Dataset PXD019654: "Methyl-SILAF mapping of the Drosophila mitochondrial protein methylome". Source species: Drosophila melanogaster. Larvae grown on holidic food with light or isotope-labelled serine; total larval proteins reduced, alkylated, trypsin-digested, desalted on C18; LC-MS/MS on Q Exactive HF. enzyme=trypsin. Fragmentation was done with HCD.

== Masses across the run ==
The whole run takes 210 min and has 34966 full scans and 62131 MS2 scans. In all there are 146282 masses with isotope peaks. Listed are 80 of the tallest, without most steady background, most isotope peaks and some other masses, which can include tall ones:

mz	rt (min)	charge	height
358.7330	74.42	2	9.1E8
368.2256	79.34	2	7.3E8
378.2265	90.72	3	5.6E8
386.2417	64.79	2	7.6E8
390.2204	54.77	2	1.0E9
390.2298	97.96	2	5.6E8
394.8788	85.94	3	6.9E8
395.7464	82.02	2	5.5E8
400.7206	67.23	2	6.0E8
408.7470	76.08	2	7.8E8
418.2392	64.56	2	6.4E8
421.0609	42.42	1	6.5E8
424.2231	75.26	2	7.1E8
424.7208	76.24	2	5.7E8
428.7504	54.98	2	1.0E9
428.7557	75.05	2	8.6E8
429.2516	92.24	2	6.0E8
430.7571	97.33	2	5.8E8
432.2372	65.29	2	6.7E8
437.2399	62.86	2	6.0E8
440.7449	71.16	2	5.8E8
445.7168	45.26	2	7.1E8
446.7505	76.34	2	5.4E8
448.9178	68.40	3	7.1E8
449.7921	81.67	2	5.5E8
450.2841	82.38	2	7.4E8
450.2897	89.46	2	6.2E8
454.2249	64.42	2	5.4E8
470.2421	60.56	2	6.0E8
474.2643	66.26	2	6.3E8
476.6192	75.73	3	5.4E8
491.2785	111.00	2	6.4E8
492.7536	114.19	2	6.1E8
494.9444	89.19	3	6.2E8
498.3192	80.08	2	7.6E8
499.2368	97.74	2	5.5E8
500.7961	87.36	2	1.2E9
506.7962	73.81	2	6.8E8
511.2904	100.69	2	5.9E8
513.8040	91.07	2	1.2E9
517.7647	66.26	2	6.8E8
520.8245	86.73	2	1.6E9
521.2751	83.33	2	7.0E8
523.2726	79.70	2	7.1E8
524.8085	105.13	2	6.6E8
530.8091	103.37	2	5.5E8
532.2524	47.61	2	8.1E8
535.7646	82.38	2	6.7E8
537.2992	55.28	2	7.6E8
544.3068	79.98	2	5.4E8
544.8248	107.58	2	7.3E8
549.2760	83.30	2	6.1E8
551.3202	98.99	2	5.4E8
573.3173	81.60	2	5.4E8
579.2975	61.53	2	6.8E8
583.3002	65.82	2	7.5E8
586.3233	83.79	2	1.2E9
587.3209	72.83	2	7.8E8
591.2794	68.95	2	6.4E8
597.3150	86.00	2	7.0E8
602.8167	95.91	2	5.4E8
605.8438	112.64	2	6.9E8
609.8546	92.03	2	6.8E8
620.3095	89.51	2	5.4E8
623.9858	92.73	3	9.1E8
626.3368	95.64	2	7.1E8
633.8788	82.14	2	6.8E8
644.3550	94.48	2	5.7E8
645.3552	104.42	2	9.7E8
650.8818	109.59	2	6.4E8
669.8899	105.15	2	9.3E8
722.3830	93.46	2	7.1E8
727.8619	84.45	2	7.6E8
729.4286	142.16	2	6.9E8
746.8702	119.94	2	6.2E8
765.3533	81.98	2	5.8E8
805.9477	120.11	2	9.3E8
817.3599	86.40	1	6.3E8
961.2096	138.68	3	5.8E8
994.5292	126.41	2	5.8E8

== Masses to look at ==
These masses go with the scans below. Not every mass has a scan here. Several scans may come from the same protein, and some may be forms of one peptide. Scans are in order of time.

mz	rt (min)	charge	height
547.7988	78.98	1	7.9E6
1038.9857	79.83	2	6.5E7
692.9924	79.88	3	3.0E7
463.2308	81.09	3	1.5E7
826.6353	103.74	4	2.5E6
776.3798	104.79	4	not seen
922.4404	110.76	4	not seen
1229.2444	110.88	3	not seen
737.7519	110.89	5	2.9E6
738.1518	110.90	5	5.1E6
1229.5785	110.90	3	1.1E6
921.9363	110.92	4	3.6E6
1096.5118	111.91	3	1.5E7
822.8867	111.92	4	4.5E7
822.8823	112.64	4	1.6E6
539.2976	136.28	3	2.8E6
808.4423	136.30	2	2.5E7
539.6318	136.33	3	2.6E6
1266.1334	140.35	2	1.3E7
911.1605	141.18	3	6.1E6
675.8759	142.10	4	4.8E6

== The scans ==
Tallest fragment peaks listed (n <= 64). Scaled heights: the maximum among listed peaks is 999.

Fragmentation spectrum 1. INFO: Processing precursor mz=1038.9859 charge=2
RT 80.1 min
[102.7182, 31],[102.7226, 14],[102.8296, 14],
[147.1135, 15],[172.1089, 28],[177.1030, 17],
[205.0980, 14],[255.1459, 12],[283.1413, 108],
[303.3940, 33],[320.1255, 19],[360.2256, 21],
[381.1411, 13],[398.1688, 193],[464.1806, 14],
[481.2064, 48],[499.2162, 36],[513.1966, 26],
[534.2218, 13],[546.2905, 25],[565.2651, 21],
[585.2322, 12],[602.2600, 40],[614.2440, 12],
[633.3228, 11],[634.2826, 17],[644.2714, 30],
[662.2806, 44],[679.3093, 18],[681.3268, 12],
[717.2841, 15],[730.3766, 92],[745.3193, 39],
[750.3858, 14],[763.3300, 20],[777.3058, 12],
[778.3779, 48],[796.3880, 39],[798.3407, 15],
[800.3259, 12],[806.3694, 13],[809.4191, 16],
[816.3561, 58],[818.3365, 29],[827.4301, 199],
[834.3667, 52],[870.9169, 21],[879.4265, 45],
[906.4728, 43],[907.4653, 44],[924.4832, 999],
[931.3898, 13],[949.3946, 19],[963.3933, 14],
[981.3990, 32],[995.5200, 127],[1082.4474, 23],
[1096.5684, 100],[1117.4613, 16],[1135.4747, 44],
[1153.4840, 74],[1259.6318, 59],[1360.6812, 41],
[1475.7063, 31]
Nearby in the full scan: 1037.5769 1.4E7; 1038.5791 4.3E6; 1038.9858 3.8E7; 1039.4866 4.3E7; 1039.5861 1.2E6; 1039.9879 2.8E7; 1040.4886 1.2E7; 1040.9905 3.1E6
Leading candidate: GFDPGQDTYTAPPPSGENVK
How sure: secure, 99%
Other contenders: n/a
From: Aconitate hydratase, mitochondrial (mAcon1, Q9VIE8)
Fragment ions: 147.1135 y1, 360.2256 y3, 546.2905 y5, 633.3228 y6, 730.3766 y7, 827.4301 y8, 924.4832 y9, 995.5200 y10, 1096.5684 y11, 1259.6318 y12, 1360.6812 y13, 1475.7063 y14, 879.4265 y17(2+), 205.0980 b2, 320.1255 b3, 602.2600 b6, 717.2841 b7, 818.3365 b8, 981.3990 b9, 1082.4474 b10, 1153.4840 b11, 809.4191 y8-H2O, 906.4728 y9-H2O, 870.9169 y17-NH3(2+), 585.2322 b6-NH3, 800.3259 b8-H2O, 963.3933 b9-H2O, 1135.4747 b11-H2O, 177.1030 a2, 283.1413 int. PGQ, 398.1688 int. DPGQ, 499.2162 int. PGQDT, 565.2651 int. PPPSGE, 662.2806 int. PGQDTY

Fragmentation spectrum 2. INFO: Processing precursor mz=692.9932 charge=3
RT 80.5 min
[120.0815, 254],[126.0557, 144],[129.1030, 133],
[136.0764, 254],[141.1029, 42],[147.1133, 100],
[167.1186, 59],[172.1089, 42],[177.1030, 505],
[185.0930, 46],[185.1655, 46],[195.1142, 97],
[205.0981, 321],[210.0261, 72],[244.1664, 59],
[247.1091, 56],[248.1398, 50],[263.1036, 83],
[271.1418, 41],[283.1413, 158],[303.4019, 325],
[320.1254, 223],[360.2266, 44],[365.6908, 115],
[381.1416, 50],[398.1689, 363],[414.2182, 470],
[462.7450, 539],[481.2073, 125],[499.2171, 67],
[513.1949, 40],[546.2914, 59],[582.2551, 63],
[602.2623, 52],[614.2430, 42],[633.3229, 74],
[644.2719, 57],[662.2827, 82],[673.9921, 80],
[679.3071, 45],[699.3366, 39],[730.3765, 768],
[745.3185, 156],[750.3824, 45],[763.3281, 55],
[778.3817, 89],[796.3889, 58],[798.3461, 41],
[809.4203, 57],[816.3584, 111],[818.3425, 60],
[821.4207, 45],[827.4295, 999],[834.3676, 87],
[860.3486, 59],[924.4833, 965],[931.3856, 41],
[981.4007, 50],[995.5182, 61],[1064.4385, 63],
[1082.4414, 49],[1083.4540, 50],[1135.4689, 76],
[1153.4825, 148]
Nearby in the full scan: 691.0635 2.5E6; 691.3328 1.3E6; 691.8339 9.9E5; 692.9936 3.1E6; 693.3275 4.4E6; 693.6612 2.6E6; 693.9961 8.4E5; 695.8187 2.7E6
Same neutral mass as scan 1, at another charge and at about the same time. The peaks in common include scan 1's y1, y3, y5, y6, y7, y8, y9 and y10.
Leading candidate: GFDPGQDTYTAPPPSGENVK
How sure: secure, 99%
Other contenders: n/a
From: Aconitate hydratase, mitochondrial (mAcon1, Q9VIE8)
Fragment ions: 147.1133 y1, 360.2266 y3, 546.2914 y5, 633.3229 y6, 730.3765 y7, 365.6908 y7(2+), 827.4295 y8, 414.2182 y8(2+), 924.4833 y9, 462.7450 y9(2+), 995.5182 y10, 205.0981 b2, 320.1254 b3, 602.2623 b6, 818.3425 b8, 981.4007 b9, 1082.4414 b10, 1153.4825 b11, 129.1030 y1-H2O, 809.4203 y8-H2O, 1064.4385 b10-H2O, 1135.4689 b11-H2O, 177.1030 a2, 167.1186 int. PP-CO, 185.0930 int. PS, 195.1142 int. PP, 263.1036 int. FD, 283.1413 int. PGQ, 398.1689 int. DPGQ, 499.2171 int. PGQDT, 582.2551 int. PPSGEN, 662.2827 int. PGQDTY, 120.0815 immonium F, 136.0764 immonium Y, 1083.4540 b10+i

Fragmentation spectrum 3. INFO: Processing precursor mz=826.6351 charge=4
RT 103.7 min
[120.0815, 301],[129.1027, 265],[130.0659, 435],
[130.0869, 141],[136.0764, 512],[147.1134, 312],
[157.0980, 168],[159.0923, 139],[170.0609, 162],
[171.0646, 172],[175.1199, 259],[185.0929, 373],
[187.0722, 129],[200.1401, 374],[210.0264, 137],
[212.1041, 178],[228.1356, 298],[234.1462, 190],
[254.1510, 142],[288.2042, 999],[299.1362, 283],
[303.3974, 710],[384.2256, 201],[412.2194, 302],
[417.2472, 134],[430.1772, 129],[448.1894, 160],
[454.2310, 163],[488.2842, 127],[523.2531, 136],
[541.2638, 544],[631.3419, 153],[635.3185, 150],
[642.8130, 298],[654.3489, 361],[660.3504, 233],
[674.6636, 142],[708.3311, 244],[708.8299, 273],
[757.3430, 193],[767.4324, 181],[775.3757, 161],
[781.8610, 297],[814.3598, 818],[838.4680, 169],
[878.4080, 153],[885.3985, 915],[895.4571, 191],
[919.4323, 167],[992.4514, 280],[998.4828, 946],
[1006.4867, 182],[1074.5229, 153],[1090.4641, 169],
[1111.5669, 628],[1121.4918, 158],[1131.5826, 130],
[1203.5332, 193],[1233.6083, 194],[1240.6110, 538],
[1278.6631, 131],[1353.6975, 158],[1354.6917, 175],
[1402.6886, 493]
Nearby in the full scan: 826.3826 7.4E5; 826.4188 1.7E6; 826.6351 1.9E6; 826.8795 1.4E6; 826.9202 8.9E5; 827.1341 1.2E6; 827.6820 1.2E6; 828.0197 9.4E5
Leading candidate: YRGHLDNISNNMFIGATNYENNEM(+15.99)NNIK selected as M+1
How sure: probable, 90%
Other contenders: n/a
From: Aconitate hydratase, mitochondrial (mAcon1, Q9VIE8)
Fragment ions: 147.1134 y1, 488.2842 y4, 635.3185 y5, 878.4080 y7, 992.4514 y8, 1121.4918 y9, 814.3598 y14(2+), 642.8130 b11(2+), 708.3311 b12(2+), 781.8610 b13(2+), 129.1027 y1-H2O, 130.0869 y1-NH3, 120.0815 immonium F, 136.0764 immonium Y, 708.8299 b12(2+)+i

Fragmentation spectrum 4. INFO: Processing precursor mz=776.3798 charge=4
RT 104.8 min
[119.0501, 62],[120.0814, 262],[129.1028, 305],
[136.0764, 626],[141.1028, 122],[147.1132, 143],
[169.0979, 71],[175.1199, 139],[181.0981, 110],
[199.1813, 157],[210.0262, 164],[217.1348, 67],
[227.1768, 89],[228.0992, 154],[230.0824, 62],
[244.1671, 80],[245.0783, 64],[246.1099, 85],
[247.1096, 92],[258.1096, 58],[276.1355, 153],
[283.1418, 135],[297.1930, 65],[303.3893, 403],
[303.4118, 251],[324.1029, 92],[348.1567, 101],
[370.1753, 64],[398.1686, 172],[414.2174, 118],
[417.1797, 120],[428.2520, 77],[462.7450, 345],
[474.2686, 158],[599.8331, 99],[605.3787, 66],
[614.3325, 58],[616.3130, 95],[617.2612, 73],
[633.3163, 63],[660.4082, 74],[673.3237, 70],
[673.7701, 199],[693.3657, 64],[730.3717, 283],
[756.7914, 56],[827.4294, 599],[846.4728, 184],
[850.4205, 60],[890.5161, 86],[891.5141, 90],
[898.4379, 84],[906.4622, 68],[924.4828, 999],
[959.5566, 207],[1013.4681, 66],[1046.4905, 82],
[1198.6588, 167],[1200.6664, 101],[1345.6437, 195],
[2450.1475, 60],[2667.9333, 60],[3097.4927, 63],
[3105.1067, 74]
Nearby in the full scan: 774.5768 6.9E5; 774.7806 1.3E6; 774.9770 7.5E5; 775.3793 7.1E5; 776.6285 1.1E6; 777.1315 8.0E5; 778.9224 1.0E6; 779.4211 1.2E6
Relative to scan 2, the neutral mass is about 1025.53 Da heavier. The peaks in common include that scan's y1, y6, y7, y8, y8(2+), y9 and y9(2+). Moved by the same mass: that scan's b3 to 1345.6437 (b13 here).
Leading candidate: APFGDELPAKGFDPGQDTYTAPPPSGENVK
How sure: probable, 90%
Other contenders: n/a
From: Aconitate hydratase, mitochondrial (mAcon1, Q9VIE8)
Fragment ions: 147.1132 y1, 633.3163 y6, 730.3717 y7, 827.4294 y8, 414.2174 y8(2+), 924.4828 y9, 462.7450 y9(2+), 169.0979 b2, 617.2612 b6, 898.4379 b9, 1345.6437 b13, 673.3237 b13(2+), 129.1028 y1-H2O, 906.4622 y9-H2O, 141.1028 a2, 245.0783 int. DE, 283.1418 int. PGQ, 297.1930 int. PAK, 398.1686 int. DPGQ, 417.1797 int. PFGD, 616.3130 int. PAKGFD, 120.0814 immonium F, 136.0764 immonium Y

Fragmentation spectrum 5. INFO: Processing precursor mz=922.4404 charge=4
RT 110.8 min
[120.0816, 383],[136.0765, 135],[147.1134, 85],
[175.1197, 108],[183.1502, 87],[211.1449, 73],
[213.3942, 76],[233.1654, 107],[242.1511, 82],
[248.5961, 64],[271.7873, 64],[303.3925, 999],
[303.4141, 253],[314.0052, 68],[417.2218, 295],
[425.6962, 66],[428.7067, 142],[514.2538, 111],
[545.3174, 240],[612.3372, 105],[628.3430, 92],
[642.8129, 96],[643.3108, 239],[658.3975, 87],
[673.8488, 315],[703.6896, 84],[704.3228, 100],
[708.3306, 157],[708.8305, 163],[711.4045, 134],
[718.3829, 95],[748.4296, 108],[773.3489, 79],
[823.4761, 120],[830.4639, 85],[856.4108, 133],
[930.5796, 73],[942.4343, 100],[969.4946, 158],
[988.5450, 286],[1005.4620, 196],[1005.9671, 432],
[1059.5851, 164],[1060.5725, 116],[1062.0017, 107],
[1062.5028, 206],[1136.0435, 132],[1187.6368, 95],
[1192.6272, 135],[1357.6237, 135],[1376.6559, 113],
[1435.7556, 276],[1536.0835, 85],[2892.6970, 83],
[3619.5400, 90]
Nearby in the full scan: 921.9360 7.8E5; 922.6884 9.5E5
Leading candidate: YRGHLDNISNNMFIGATNYENNEMNNIKNQR selected as M+2
How sure: probable, 85%
Other contenders: n/a
From: Aconitate hydratase, mitochondrial (mAcon1, Q9VIE8)
Fragment ions: 175.1197 y1, 417.2218 y3, 545.3174 y4, 658.3975 y5, 1005.4620 y17(2+), 1062.0017 y18(2+), 514.2538 b4, 856.4108 b7, 428.7067 b7(2+), 969.4946 b8, 642.8129 b11(2+), 708.3306 b12(2+), 1357.6237 y11-NH3, 773.3489 b13-NH3(2+), 242.1511 int. IGA, 120.0816 immonium F, 136.0765 immonium Y, 643.3108 b11(2+)+i, 708.8305 b12(2+)+i, 1005.9671 y17(2+)+i, 1062.5028 y18(2+)+i

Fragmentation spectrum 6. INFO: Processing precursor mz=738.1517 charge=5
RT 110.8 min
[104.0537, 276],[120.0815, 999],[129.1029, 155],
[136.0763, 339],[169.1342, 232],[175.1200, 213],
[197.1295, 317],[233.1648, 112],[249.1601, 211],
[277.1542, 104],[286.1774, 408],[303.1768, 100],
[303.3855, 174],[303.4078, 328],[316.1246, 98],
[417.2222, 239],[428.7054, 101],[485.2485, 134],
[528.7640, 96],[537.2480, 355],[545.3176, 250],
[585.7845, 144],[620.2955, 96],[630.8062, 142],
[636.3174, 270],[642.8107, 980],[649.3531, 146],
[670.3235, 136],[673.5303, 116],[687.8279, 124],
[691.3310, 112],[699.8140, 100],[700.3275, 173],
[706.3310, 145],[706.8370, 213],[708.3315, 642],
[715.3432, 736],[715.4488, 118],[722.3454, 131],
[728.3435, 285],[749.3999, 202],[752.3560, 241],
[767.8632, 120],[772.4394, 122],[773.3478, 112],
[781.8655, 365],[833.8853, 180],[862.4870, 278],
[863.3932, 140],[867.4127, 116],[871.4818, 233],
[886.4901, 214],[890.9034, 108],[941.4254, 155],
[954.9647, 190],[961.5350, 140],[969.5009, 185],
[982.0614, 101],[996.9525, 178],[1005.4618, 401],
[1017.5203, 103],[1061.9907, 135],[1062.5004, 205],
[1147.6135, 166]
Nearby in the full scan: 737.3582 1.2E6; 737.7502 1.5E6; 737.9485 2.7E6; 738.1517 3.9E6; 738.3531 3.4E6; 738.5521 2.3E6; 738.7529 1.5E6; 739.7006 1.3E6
Leading candidate: YRGHLDNISNNMFIGATNYENNEMNNIKNQR selected as M+2
How sure: secure, 99%
Other contenders: n/a
From: Aconitate hydratase, mitochondrial (mAcon1, Q9VIE8)
Fragment ions: 175.1200 y1, 303.1768 y2, 417.2222 y3, 545.3176 y4, 772.4394 y6, 886.4901 y7, 1017.5203 y8, 630.8062 y10(2+), 687.8279 y11(2+), 752.3560 y12(2+), 833.8853 y13(2+), 890.9034 y14(2+), 941.4254 y15(2+), 1005.4618 y17(2+), 1061.9907 y18(2+), 428.7054 b7(2+), 969.5009 b8, 485.2485 b8(2+), 528.7640 b9(2+), 585.7845 b10(2+), 642.8107 b11(2+), 708.3315 b12(2+), 781.8655 b13(2+), 996.9525 y17-NH3(2+), 699.8140 b12-NH3(2+), 773.3478 b13-NH3(2+), 316.1246 int. SNN, 104.0537 immonium M, 120.0815 immonium F, 136.0763 immonium Y, 1062.5004 y18(2+)+i

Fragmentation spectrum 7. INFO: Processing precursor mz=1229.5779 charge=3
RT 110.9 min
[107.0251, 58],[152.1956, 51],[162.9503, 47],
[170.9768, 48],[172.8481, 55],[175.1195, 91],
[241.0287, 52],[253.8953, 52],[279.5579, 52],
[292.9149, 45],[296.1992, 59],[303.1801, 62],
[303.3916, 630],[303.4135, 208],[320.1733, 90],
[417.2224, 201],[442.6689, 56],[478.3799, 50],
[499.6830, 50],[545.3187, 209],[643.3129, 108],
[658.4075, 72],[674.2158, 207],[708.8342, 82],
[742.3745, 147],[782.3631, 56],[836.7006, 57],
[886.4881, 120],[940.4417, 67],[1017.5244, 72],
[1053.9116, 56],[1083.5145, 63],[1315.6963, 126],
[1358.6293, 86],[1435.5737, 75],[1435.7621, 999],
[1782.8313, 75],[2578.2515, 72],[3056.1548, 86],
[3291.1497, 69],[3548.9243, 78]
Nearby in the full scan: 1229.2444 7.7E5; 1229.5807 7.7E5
Leading candidate: YRGHLDN(+0.98)ISNNMFIGATNYENNEMNNIKNQR selected as M+1
How sure: uncertain, 60%
Other contenders: YRGHLDNISNN(+0.98)MFIGATNYENNEMNNIKNQR selected as M+1 (outside chance, 15%); YRGHLDNISN(+0.98)NMFIGATNYENNEMNNIKNQR selected as M+1 (outside chance, 15%)
From: Aconitate hydratase, mitochondrial (mAcon1, Q9VIE8)
Fragment ions under the best match: 175.1195 y1, 303.1801 y2, 417.2224 y3, 545.3187 y4, 658.4075 y5, 886.4881 y7, 1017.5244 y8, 1358.6293 y23(2+), 320.1733 b2, 742.3745 b6, 643.3129 b11(2+), 708.8342 b12(2+), 782.3631 b13(2+), 1083.5145 b19-NH3(2+)

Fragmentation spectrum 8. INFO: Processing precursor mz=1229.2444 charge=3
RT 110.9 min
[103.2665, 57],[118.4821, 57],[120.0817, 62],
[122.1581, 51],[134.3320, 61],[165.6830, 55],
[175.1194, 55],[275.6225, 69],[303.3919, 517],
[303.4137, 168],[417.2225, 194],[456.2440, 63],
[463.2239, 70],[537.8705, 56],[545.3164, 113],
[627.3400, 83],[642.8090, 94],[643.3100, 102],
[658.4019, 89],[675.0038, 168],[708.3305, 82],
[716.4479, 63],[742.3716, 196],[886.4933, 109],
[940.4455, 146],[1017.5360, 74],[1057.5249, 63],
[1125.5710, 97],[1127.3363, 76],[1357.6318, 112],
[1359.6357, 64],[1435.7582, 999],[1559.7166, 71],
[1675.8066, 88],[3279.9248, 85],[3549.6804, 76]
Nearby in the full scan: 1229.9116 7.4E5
Leading candidate: YRGHLDNISNNMFIGATNYENNEMNNIKNQR selected as M+1
How sure: favoured, 75%
Other contenders: YRGHLDNISNNMFIGATN(+0.98)YENNEMNNIKNQR (outside chance, 10%)
From: Aconitate hydratase, mitochondrial (mAcon1, Q9VIE8)
Fragment ions under the best match: 175.1194 y1, 417.2225 y3, 545.3164 y4, 658.4019 y5, 886.4933 y7, 1017.5360 y8, 627.3400 b5, 742.3716 b6, 642.8090 b11(2+), 708.3305 b12(2+), 1675.8066 b14, 1357.6318 y11-NH3, 456.2440 int. LDNI, 120.0817 immonium F, 643.3100 b11(2+)+i

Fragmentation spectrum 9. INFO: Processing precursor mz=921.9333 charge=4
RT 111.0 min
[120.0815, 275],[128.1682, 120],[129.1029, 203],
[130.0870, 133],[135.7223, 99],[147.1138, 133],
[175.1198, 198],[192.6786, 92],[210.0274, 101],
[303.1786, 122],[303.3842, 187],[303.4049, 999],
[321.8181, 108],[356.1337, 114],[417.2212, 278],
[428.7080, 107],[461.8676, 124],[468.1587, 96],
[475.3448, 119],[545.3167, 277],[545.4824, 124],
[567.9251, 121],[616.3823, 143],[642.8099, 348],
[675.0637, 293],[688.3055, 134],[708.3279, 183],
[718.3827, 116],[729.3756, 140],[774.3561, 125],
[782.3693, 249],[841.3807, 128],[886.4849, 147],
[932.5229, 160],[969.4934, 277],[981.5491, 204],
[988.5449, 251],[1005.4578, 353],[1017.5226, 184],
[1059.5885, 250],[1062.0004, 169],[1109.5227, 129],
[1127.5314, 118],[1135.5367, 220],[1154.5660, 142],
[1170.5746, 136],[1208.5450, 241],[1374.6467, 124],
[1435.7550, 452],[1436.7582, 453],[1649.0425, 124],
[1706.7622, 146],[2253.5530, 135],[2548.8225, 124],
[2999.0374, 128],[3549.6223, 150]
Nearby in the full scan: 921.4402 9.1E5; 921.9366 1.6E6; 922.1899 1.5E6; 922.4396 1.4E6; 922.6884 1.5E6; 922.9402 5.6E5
Leading candidate: YRGHLDNISNNMFIGATNYENNEMNNIKNQR
How sure: probable, 90%
Other contenders: n/a
From: Aconitate hydratase, mitochondrial (mAcon1, Q9VIE8)
Fragment ions: 175.1198 y1, 303.1786 y2, 417.2212 y3, 545.3167 y4, 886.4849 y7, 1017.5226 y8, 1374.6467 y11, 1005.4578 y17(2+), 1062.0004 y18(2+), 1135.5367 y19(2+), 428.7080 b7(2+), 969.4934 b8, 1170.5746 b10, 642.8099 b11(2+), 708.3279 b12(2+), 120.0815 immonium F

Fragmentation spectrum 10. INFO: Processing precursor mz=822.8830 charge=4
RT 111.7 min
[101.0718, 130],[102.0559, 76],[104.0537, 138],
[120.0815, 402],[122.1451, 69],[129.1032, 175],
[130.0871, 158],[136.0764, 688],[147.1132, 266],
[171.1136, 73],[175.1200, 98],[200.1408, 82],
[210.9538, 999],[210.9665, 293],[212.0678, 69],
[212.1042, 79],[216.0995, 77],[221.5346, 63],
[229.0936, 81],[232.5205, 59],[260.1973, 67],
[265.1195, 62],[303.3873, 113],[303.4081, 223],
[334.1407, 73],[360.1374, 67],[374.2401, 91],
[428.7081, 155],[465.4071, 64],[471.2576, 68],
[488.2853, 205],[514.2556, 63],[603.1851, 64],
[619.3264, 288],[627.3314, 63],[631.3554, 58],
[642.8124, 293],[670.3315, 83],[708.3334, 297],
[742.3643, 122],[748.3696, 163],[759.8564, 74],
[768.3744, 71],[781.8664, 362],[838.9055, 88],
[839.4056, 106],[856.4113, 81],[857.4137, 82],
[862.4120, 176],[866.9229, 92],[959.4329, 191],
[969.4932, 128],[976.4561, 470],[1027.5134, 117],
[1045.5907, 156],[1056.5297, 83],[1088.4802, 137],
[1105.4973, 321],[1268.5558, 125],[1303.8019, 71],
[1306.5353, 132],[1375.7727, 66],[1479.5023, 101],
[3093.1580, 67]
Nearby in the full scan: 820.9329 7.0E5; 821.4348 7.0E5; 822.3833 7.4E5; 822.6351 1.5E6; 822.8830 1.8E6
Leading candidate: YRGHLDNISNNMFIGATN(+0.98)YENNEMNNIK selected as M+1
How sure: uncertain, 50%
Other contenders: YRGHLDNISNNMFIGATNYENNEMNNIK selected as M+2 (uncertain, 40%)
From: Aconitate hydratase, mitochondrial (mAcon1, Q9VIE8)
Fragment ions under the best match: 147.1132 y1, 260.1973 y2, 374.2401 y3, 488.2853 y4, 619.3264 y5, 748.3696 y6, 862.4120 y7, 976.4561 y8, 1105.4973 y9, 1268.5558 y10, 514.2556 b4, 627.3314 b5, 742.3643 b6, 856.4113 b7, 428.7081 b7(2+), 969.4932 b8, 1056.5297 b9, 642.8124 b11(2+), 708.3334 b12(2+), 781.8664 b13(2+), 866.9229 b15(2+), 129.1032 y1-H2O, 130.0871 y1-NH3, 471.2576 y4-NH3, 959.4329 y8-NH3, 1088.4802 y9-NH3, 171.1136 int. IG, 229.0936 int. NN, 360.1374 int. NNM, 102.0559 immonium E, 104.0537 immonium M, 120.0815 immonium F, 136.0764 immonium Y, 857.4137 b7+i

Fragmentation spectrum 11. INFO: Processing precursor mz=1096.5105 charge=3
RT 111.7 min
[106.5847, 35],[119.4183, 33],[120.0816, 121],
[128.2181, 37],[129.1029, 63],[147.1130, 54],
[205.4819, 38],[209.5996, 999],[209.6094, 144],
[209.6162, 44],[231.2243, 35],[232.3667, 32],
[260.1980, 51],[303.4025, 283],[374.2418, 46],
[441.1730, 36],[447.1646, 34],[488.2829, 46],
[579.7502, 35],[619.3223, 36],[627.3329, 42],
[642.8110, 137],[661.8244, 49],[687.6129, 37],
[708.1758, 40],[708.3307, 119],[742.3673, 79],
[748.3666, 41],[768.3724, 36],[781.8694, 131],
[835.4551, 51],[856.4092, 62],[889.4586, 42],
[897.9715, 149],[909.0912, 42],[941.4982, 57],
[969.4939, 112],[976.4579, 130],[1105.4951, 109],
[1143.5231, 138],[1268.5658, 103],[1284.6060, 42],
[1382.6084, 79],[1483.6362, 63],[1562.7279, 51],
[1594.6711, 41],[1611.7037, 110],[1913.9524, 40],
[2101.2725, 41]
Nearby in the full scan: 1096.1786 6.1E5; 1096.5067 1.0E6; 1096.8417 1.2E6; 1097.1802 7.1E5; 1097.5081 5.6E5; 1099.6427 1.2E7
Leading candidate: YRGHLDNISNNMFIGATNYENNEMNNIK selected as M+1
How sure: secure, 99%
Other contenders: n/a
From: Aconitate hydratase, mitochondrial (mAcon1, Q9VIE8)
Fragment ions: 147.1130 y1, 260.1980 y2, 374.2418 y3, 488.2829 y4, 619.3223 y5, 748.3666 y6, 976.4579 y8, 1105.4951 y9, 1268.5658 y10, 1382.6084 y11, 1483.6362 y12, 1611.7037 y14, 627.3329 b5, 742.3673 b6, 856.4092 b7, 969.4939 b8, 1284.6060 b11, 642.8110 b11(2+), 708.3307 b12(2+), 1562.7279 b13, 781.8694 b13(2+), 129.1029 y1-H2O, 1594.6711 y14-NH3, 941.4982 a8, 447.1646 int. SNNM, 120.0816 immonium F

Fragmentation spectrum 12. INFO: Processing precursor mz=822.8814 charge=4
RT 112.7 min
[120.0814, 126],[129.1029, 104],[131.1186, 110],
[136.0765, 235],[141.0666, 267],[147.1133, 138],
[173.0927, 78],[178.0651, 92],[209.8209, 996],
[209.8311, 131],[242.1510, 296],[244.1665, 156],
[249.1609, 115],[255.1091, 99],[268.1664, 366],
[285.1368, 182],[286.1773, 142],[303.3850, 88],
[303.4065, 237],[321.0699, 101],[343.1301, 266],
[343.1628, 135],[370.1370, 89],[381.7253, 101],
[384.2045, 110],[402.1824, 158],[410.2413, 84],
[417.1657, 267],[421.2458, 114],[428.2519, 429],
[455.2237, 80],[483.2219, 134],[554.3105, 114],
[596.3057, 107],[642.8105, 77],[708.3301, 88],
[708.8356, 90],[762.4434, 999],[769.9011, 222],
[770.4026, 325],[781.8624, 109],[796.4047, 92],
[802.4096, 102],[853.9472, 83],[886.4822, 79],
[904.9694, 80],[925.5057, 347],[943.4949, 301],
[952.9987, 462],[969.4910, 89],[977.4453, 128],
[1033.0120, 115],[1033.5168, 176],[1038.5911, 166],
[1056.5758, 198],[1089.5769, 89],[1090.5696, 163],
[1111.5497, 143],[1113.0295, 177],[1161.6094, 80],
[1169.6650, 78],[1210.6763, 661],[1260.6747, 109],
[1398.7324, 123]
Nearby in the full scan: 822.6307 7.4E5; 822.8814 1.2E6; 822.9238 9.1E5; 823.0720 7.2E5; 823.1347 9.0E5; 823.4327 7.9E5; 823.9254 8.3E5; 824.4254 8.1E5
Leading candidate: YRGHLDNISNNMFIGATNYENN(+0.98)EMNNIK selected as M+1
How sure: outside chance, 15%
Other contenders: YRGHLDNISNNMFIGATNYENNEMN(+0.98)NIK selected as M+1 (outside chance, 15%); YRGHLDNISNNMFIGATNYEN(+0.98)NEMNNIK selected as M+1 (outside chance, 15%); YRGHLDNISNNMFIGATNYENNEMNN(+0.98)IK selected as M+1 (outside chance, 10%)
From: Aconitate hydratase, mitochondrial (mAcon1, Q9VIE8), if the peptide is right
Fragment ions under the best match: 147.1133 y1, 977.4453 y8, 969.4910 b8, 642.8105 b11(2+), 708.3301 b12(2+), 781.8624 b13(2+), 129.1029 y1-H2O, 120.0814 immonium F, 136.0765 immonium Y, 708.8356 b12(2+)+i

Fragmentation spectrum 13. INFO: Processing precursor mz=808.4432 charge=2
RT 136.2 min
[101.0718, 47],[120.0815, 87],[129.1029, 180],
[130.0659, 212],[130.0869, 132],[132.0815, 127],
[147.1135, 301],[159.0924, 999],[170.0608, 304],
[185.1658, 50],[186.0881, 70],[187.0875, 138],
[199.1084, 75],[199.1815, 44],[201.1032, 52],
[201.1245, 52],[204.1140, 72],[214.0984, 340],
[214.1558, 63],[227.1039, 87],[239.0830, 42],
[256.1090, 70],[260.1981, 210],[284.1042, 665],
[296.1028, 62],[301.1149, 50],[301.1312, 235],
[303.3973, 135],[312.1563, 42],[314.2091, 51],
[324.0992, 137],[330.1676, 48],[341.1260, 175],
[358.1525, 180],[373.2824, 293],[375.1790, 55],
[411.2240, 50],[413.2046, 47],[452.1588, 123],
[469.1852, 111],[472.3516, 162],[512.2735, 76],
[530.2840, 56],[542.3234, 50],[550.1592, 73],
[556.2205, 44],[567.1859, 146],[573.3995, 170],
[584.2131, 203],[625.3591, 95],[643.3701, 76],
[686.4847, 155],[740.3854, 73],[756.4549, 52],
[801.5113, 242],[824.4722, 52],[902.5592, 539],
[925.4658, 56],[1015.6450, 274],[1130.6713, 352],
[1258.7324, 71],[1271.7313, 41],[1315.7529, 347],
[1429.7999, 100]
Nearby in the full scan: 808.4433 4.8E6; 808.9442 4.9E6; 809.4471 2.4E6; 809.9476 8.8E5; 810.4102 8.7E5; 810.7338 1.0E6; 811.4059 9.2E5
Leading candidate: WNGQDLTDLTVLIK
How sure: secure, 99%
Other contenders: n/a
From: Aconitate hydratase, mitochondrial (mAcon1, Q9VIE8)
Fragment ions: 147.1135 y1, 260.1981 y2, 373.2824 y3, 472.3516 y4, 573.3995 y5, 686.4847 y6, 801.5113 y7, 902.5592 y8, 1015.6450 y9, 1130.6713 y10, 1258.7324 y11, 1315.7529 y12, 1429.7999 y13, 301.1312 b2, 358.1525 b3, 129.1029 y1-H2O, 130.0869 y1-NH3, 284.1042 b2-NH3, 341.1260 b3-NH3, 469.1852 b4-NH3, 584.2131 b5-NH3, 186.0881 int. GQ, 201.1245 int. TV, 301.1149 int. GQD, 312.1563 int. DLT-H2O, 314.2091 int. LTV, 330.1676 int. DLT, 101.0718 immonium Q, 159.0924 immonium W

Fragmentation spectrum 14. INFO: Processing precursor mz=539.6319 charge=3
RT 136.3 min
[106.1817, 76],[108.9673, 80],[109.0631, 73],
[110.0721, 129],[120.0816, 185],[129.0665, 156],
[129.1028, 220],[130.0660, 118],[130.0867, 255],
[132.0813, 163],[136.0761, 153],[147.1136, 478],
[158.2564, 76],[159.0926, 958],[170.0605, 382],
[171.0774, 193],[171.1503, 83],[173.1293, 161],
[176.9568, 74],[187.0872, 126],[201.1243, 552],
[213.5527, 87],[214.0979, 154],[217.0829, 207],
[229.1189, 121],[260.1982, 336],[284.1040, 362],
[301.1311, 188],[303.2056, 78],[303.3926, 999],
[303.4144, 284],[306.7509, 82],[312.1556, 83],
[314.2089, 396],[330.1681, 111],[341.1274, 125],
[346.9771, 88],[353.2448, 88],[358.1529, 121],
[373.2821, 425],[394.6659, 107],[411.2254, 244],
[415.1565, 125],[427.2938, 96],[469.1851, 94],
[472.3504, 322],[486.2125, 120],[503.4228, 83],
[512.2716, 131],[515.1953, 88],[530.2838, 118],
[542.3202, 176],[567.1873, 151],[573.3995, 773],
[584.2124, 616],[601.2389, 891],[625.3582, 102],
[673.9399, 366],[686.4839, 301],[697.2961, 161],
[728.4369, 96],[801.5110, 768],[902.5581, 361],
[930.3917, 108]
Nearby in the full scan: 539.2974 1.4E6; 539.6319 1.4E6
Leading candidate: WNGQDLTDLTVLIK selected as M+1
How sure: secure, 99%
Other contenders: n/a
From: Aconitate hydratase, mitochondrial (mAcon1, Q9VIE8)
Fragment ions: 147.1136 y1, 260.1982 y2, 373.2821 y3, 472.3504 y4, 573.3995 y5, 686.4839 y6, 801.5110 y7, 902.5581 y8, 301.1311 b2, 358.1529 b3, 486.2125 b4, 601.2389 b5, 930.3917 b8, 129.1028 y1-H2O, 130.0867 y1-NH3, 284.1040 b2-NH3, 341.1274 b3-NH3, 469.1851 b4-NH3, 584.2124 b5-NH3, 697.2961 b6-NH3, 173.1293 int. TV-CO, 201.1243 int. TV, 217.0829 int. TD, 229.1189 int. DL, 312.1556 int. DLT-H2O, 314.2089 int. LTV, 330.1681 int. DLT, 415.1565 int. NGQD, 427.2938 int. LTVL, 159.0926 immonium W

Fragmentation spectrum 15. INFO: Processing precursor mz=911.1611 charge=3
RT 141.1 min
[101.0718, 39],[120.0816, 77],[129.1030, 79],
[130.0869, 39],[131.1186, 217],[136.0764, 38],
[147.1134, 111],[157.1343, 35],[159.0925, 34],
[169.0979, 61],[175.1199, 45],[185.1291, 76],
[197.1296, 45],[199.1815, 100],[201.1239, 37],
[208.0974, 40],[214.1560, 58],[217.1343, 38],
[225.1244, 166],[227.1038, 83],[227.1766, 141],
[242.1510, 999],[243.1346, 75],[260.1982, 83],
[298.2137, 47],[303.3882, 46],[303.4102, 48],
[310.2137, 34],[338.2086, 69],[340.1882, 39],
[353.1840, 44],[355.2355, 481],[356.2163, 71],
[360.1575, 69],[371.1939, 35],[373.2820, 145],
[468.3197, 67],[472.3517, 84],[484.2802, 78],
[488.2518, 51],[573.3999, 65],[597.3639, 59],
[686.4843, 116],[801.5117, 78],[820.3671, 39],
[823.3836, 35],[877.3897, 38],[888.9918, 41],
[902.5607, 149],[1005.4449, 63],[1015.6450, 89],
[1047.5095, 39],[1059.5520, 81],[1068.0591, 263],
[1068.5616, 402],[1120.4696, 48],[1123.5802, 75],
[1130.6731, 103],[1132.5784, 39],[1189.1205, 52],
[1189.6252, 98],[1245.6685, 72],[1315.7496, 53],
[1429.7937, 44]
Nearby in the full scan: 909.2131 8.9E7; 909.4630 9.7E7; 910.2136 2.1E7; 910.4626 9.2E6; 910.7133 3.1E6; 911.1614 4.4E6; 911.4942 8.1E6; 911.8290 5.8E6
Compared with scan 13, this peptide measures about 1115.59 Da heavier. The peaks in common include that scan's y5, y6, y7, y8, y9, y10, y12 and y13.
Leading candidate: LQLLEPFDKW(+31.99)NGQDLTDLTVLIK
How sure: probable, 85%
Other contenders: n/a
From: Aconitate hydratase, mitochondrial (mAcon1, Q9VIE8)
Fragment ions: 147.1134 y1, 260.1982 y2, 373.2820 y3, 472.3517 y4, 573.3999 y5, 686.4843 y6, 801.5117 y7, 902.5607 y8, 1015.6450 y9, 1130.6731 y10, 1315.7496 y12, 1429.7937 y13, 1068.0591 y18(2+), 1132.5784 y19(2+), 1189.1205 y20(2+), 1245.6685 y21(2+), 242.1510 b2, 355.2355 b3, 468.3197 b4, 597.3639 b5, 129.1030 y1-H2O, 130.0869 y1-NH3, 1059.5520 y18-NH3(2+), 1123.5802 y19-H2O(2+), 225.1244 b2-NH3, 338.2086 b3-NH3, 214.1560 a2, 199.1815 int. LL-CO, 201.1239 int. TV, 227.1038 int. EP, 227.1766 int. LL, 243.1346 int. LE, 340.1882 int. LEP, 360.1575 int. PFD, 484.2802 int. QLLE, 488.2518 int. PFDK, 820.3671 int. PFDKW(+31.99)N, 101.0718 immonium Q, 120.0816 immonium F, 159.0925 immonium W, 1068.5616 y18(2+)+i, 1189.6252 y20(2+)+i

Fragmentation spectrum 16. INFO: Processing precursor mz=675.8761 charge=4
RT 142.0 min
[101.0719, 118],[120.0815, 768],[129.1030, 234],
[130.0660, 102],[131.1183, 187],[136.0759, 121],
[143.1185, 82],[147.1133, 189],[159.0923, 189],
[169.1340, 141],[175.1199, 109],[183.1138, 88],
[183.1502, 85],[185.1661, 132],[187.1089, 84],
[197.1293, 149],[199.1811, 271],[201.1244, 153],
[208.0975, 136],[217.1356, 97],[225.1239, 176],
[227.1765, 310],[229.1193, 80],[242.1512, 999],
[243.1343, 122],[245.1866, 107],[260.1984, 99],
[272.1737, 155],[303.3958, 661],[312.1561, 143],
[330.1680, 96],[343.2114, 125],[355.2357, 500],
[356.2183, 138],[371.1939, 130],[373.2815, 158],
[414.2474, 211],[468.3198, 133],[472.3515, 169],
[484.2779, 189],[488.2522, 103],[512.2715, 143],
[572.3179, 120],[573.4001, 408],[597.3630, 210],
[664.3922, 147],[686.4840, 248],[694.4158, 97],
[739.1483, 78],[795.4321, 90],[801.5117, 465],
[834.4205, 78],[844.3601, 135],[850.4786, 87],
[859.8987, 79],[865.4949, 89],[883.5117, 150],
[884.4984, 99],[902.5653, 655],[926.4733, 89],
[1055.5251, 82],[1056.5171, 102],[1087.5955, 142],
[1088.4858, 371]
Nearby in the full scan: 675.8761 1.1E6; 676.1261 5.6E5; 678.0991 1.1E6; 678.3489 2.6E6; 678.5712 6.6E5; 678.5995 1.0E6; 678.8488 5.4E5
Leading candidate: LQLLEPFDKWNGQDLTDLTVLIK selected as M+1
How sure: probable, 90%
Other contenders: LQLLEPFDKWN(+0.98)GQDLTDLTVLIK (outside chance, 5%)
From: Aconitate hydratase, mitochondrial (mAcon1, Q9VIE8)
Fragment ions under the best match: 147.1133 y1, 260.1984 y2, 373.2815 y3, 472.3515 y4, 573.4001 y5, 686.4840 y6, 801.5117 y7, 902.5653 y8, 242.1512 b2, 355.2357 b3, 468.3198 b4, 597.3630 b5, 694.4158 b6, 129.1030 y1-H2O, 225.1239 b2-NH3, 1055.5251 b18-NH3(2+), 183.1138 int. TV-H2O, 199.1811 int. LL-CO, 201.1244 int. TV, 227.1765 int. LL, 229.1193 int. DL, 243.1343 int. LE, 312.1561 int. DLT-H2O, 330.1680 int. DLT, 356.2183 int. LLE, 484.2779 int. QLLE, 488.2522 int. PFDK, 101.0719 immonium Q, 120.0815 immonium F, 159.0923 immonium W

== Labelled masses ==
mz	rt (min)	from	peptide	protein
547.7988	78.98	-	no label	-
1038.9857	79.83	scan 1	GFDPGQDTYTAPPPSGENVK	mAcon1
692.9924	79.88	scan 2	GFDPGQDTYTAPPPSGENVK	mAcon1
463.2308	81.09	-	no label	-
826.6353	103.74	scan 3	YRGHLDNISNNMFIGATNYENNEM(+15.99)NNIK selected as M+1	mAcon1
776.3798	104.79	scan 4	APFGDELPAKGFDPGQDTYTAPPPSGENVK	mAcon1
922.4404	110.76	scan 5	YRGHLDNISNNMFIGATNYENNEMNNIKNQR selected as M+2	mAcon1
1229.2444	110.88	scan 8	YRGHLDNISNNMFIGATNYENNEMNNIKNQR selected as M+1 (uncertain)	mAcon1
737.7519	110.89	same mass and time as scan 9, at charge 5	YRGHLDNISNNMFIGATNYENNEMNNIKNQR	mAcon1
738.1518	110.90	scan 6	YRGHLDNISNNMFIGATNYENNEMNNIKNQR selected as M+2	mAcon1
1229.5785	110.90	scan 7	YRGHLDN(+0.98)ISNNMFIGATNYENNEMNNIKNQR selected as M+1 (uncertain)	mAcon1
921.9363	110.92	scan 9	YRGHLDNISNNMFIGATNYENNEMNNIKNQR	mAcon1
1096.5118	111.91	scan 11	YRGHLDNISNNMFIGATNYENNEMNNIK selected as M+1	mAcon1
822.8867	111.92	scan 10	YRGHLDNISNNMFIGATN(+0.98)YENNEMNNIK selected as M+1 (uncertain)	mAcon1
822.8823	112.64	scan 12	YRGHLDNISNNMFIGATNYENN(+0.98)EMNNIK selected as M+1 (only a guess)	mAcon1, if the peptide is right
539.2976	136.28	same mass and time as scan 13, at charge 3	WNGQDLTDLTVLIK	mAcon1
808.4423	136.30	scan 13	WNGQDLTDLTVLIK	mAcon1
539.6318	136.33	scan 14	WNGQDLTDLTVLIK selected as M+1	mAcon1
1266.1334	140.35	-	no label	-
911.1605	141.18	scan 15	LQLLEPFDKW(+31.99)NGQDLTDLTVLIK	mAcon1
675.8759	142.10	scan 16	LQLLEPFDKWNGQDLTDLTVLIK selected as M+1	mAcon1

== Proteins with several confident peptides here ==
- Scans 1, 2, 3, 4, 5, 6, 7, 8, 9, 10, 11, 13, 14, 15 and 16: 6 peptides of Aconitate hydratase, mitochondrial (mAcon1, Q9VIE8). These scans cover residues 534-563, 573-595 and 614-644 of its 787 residues. Scan 12 may belong here too.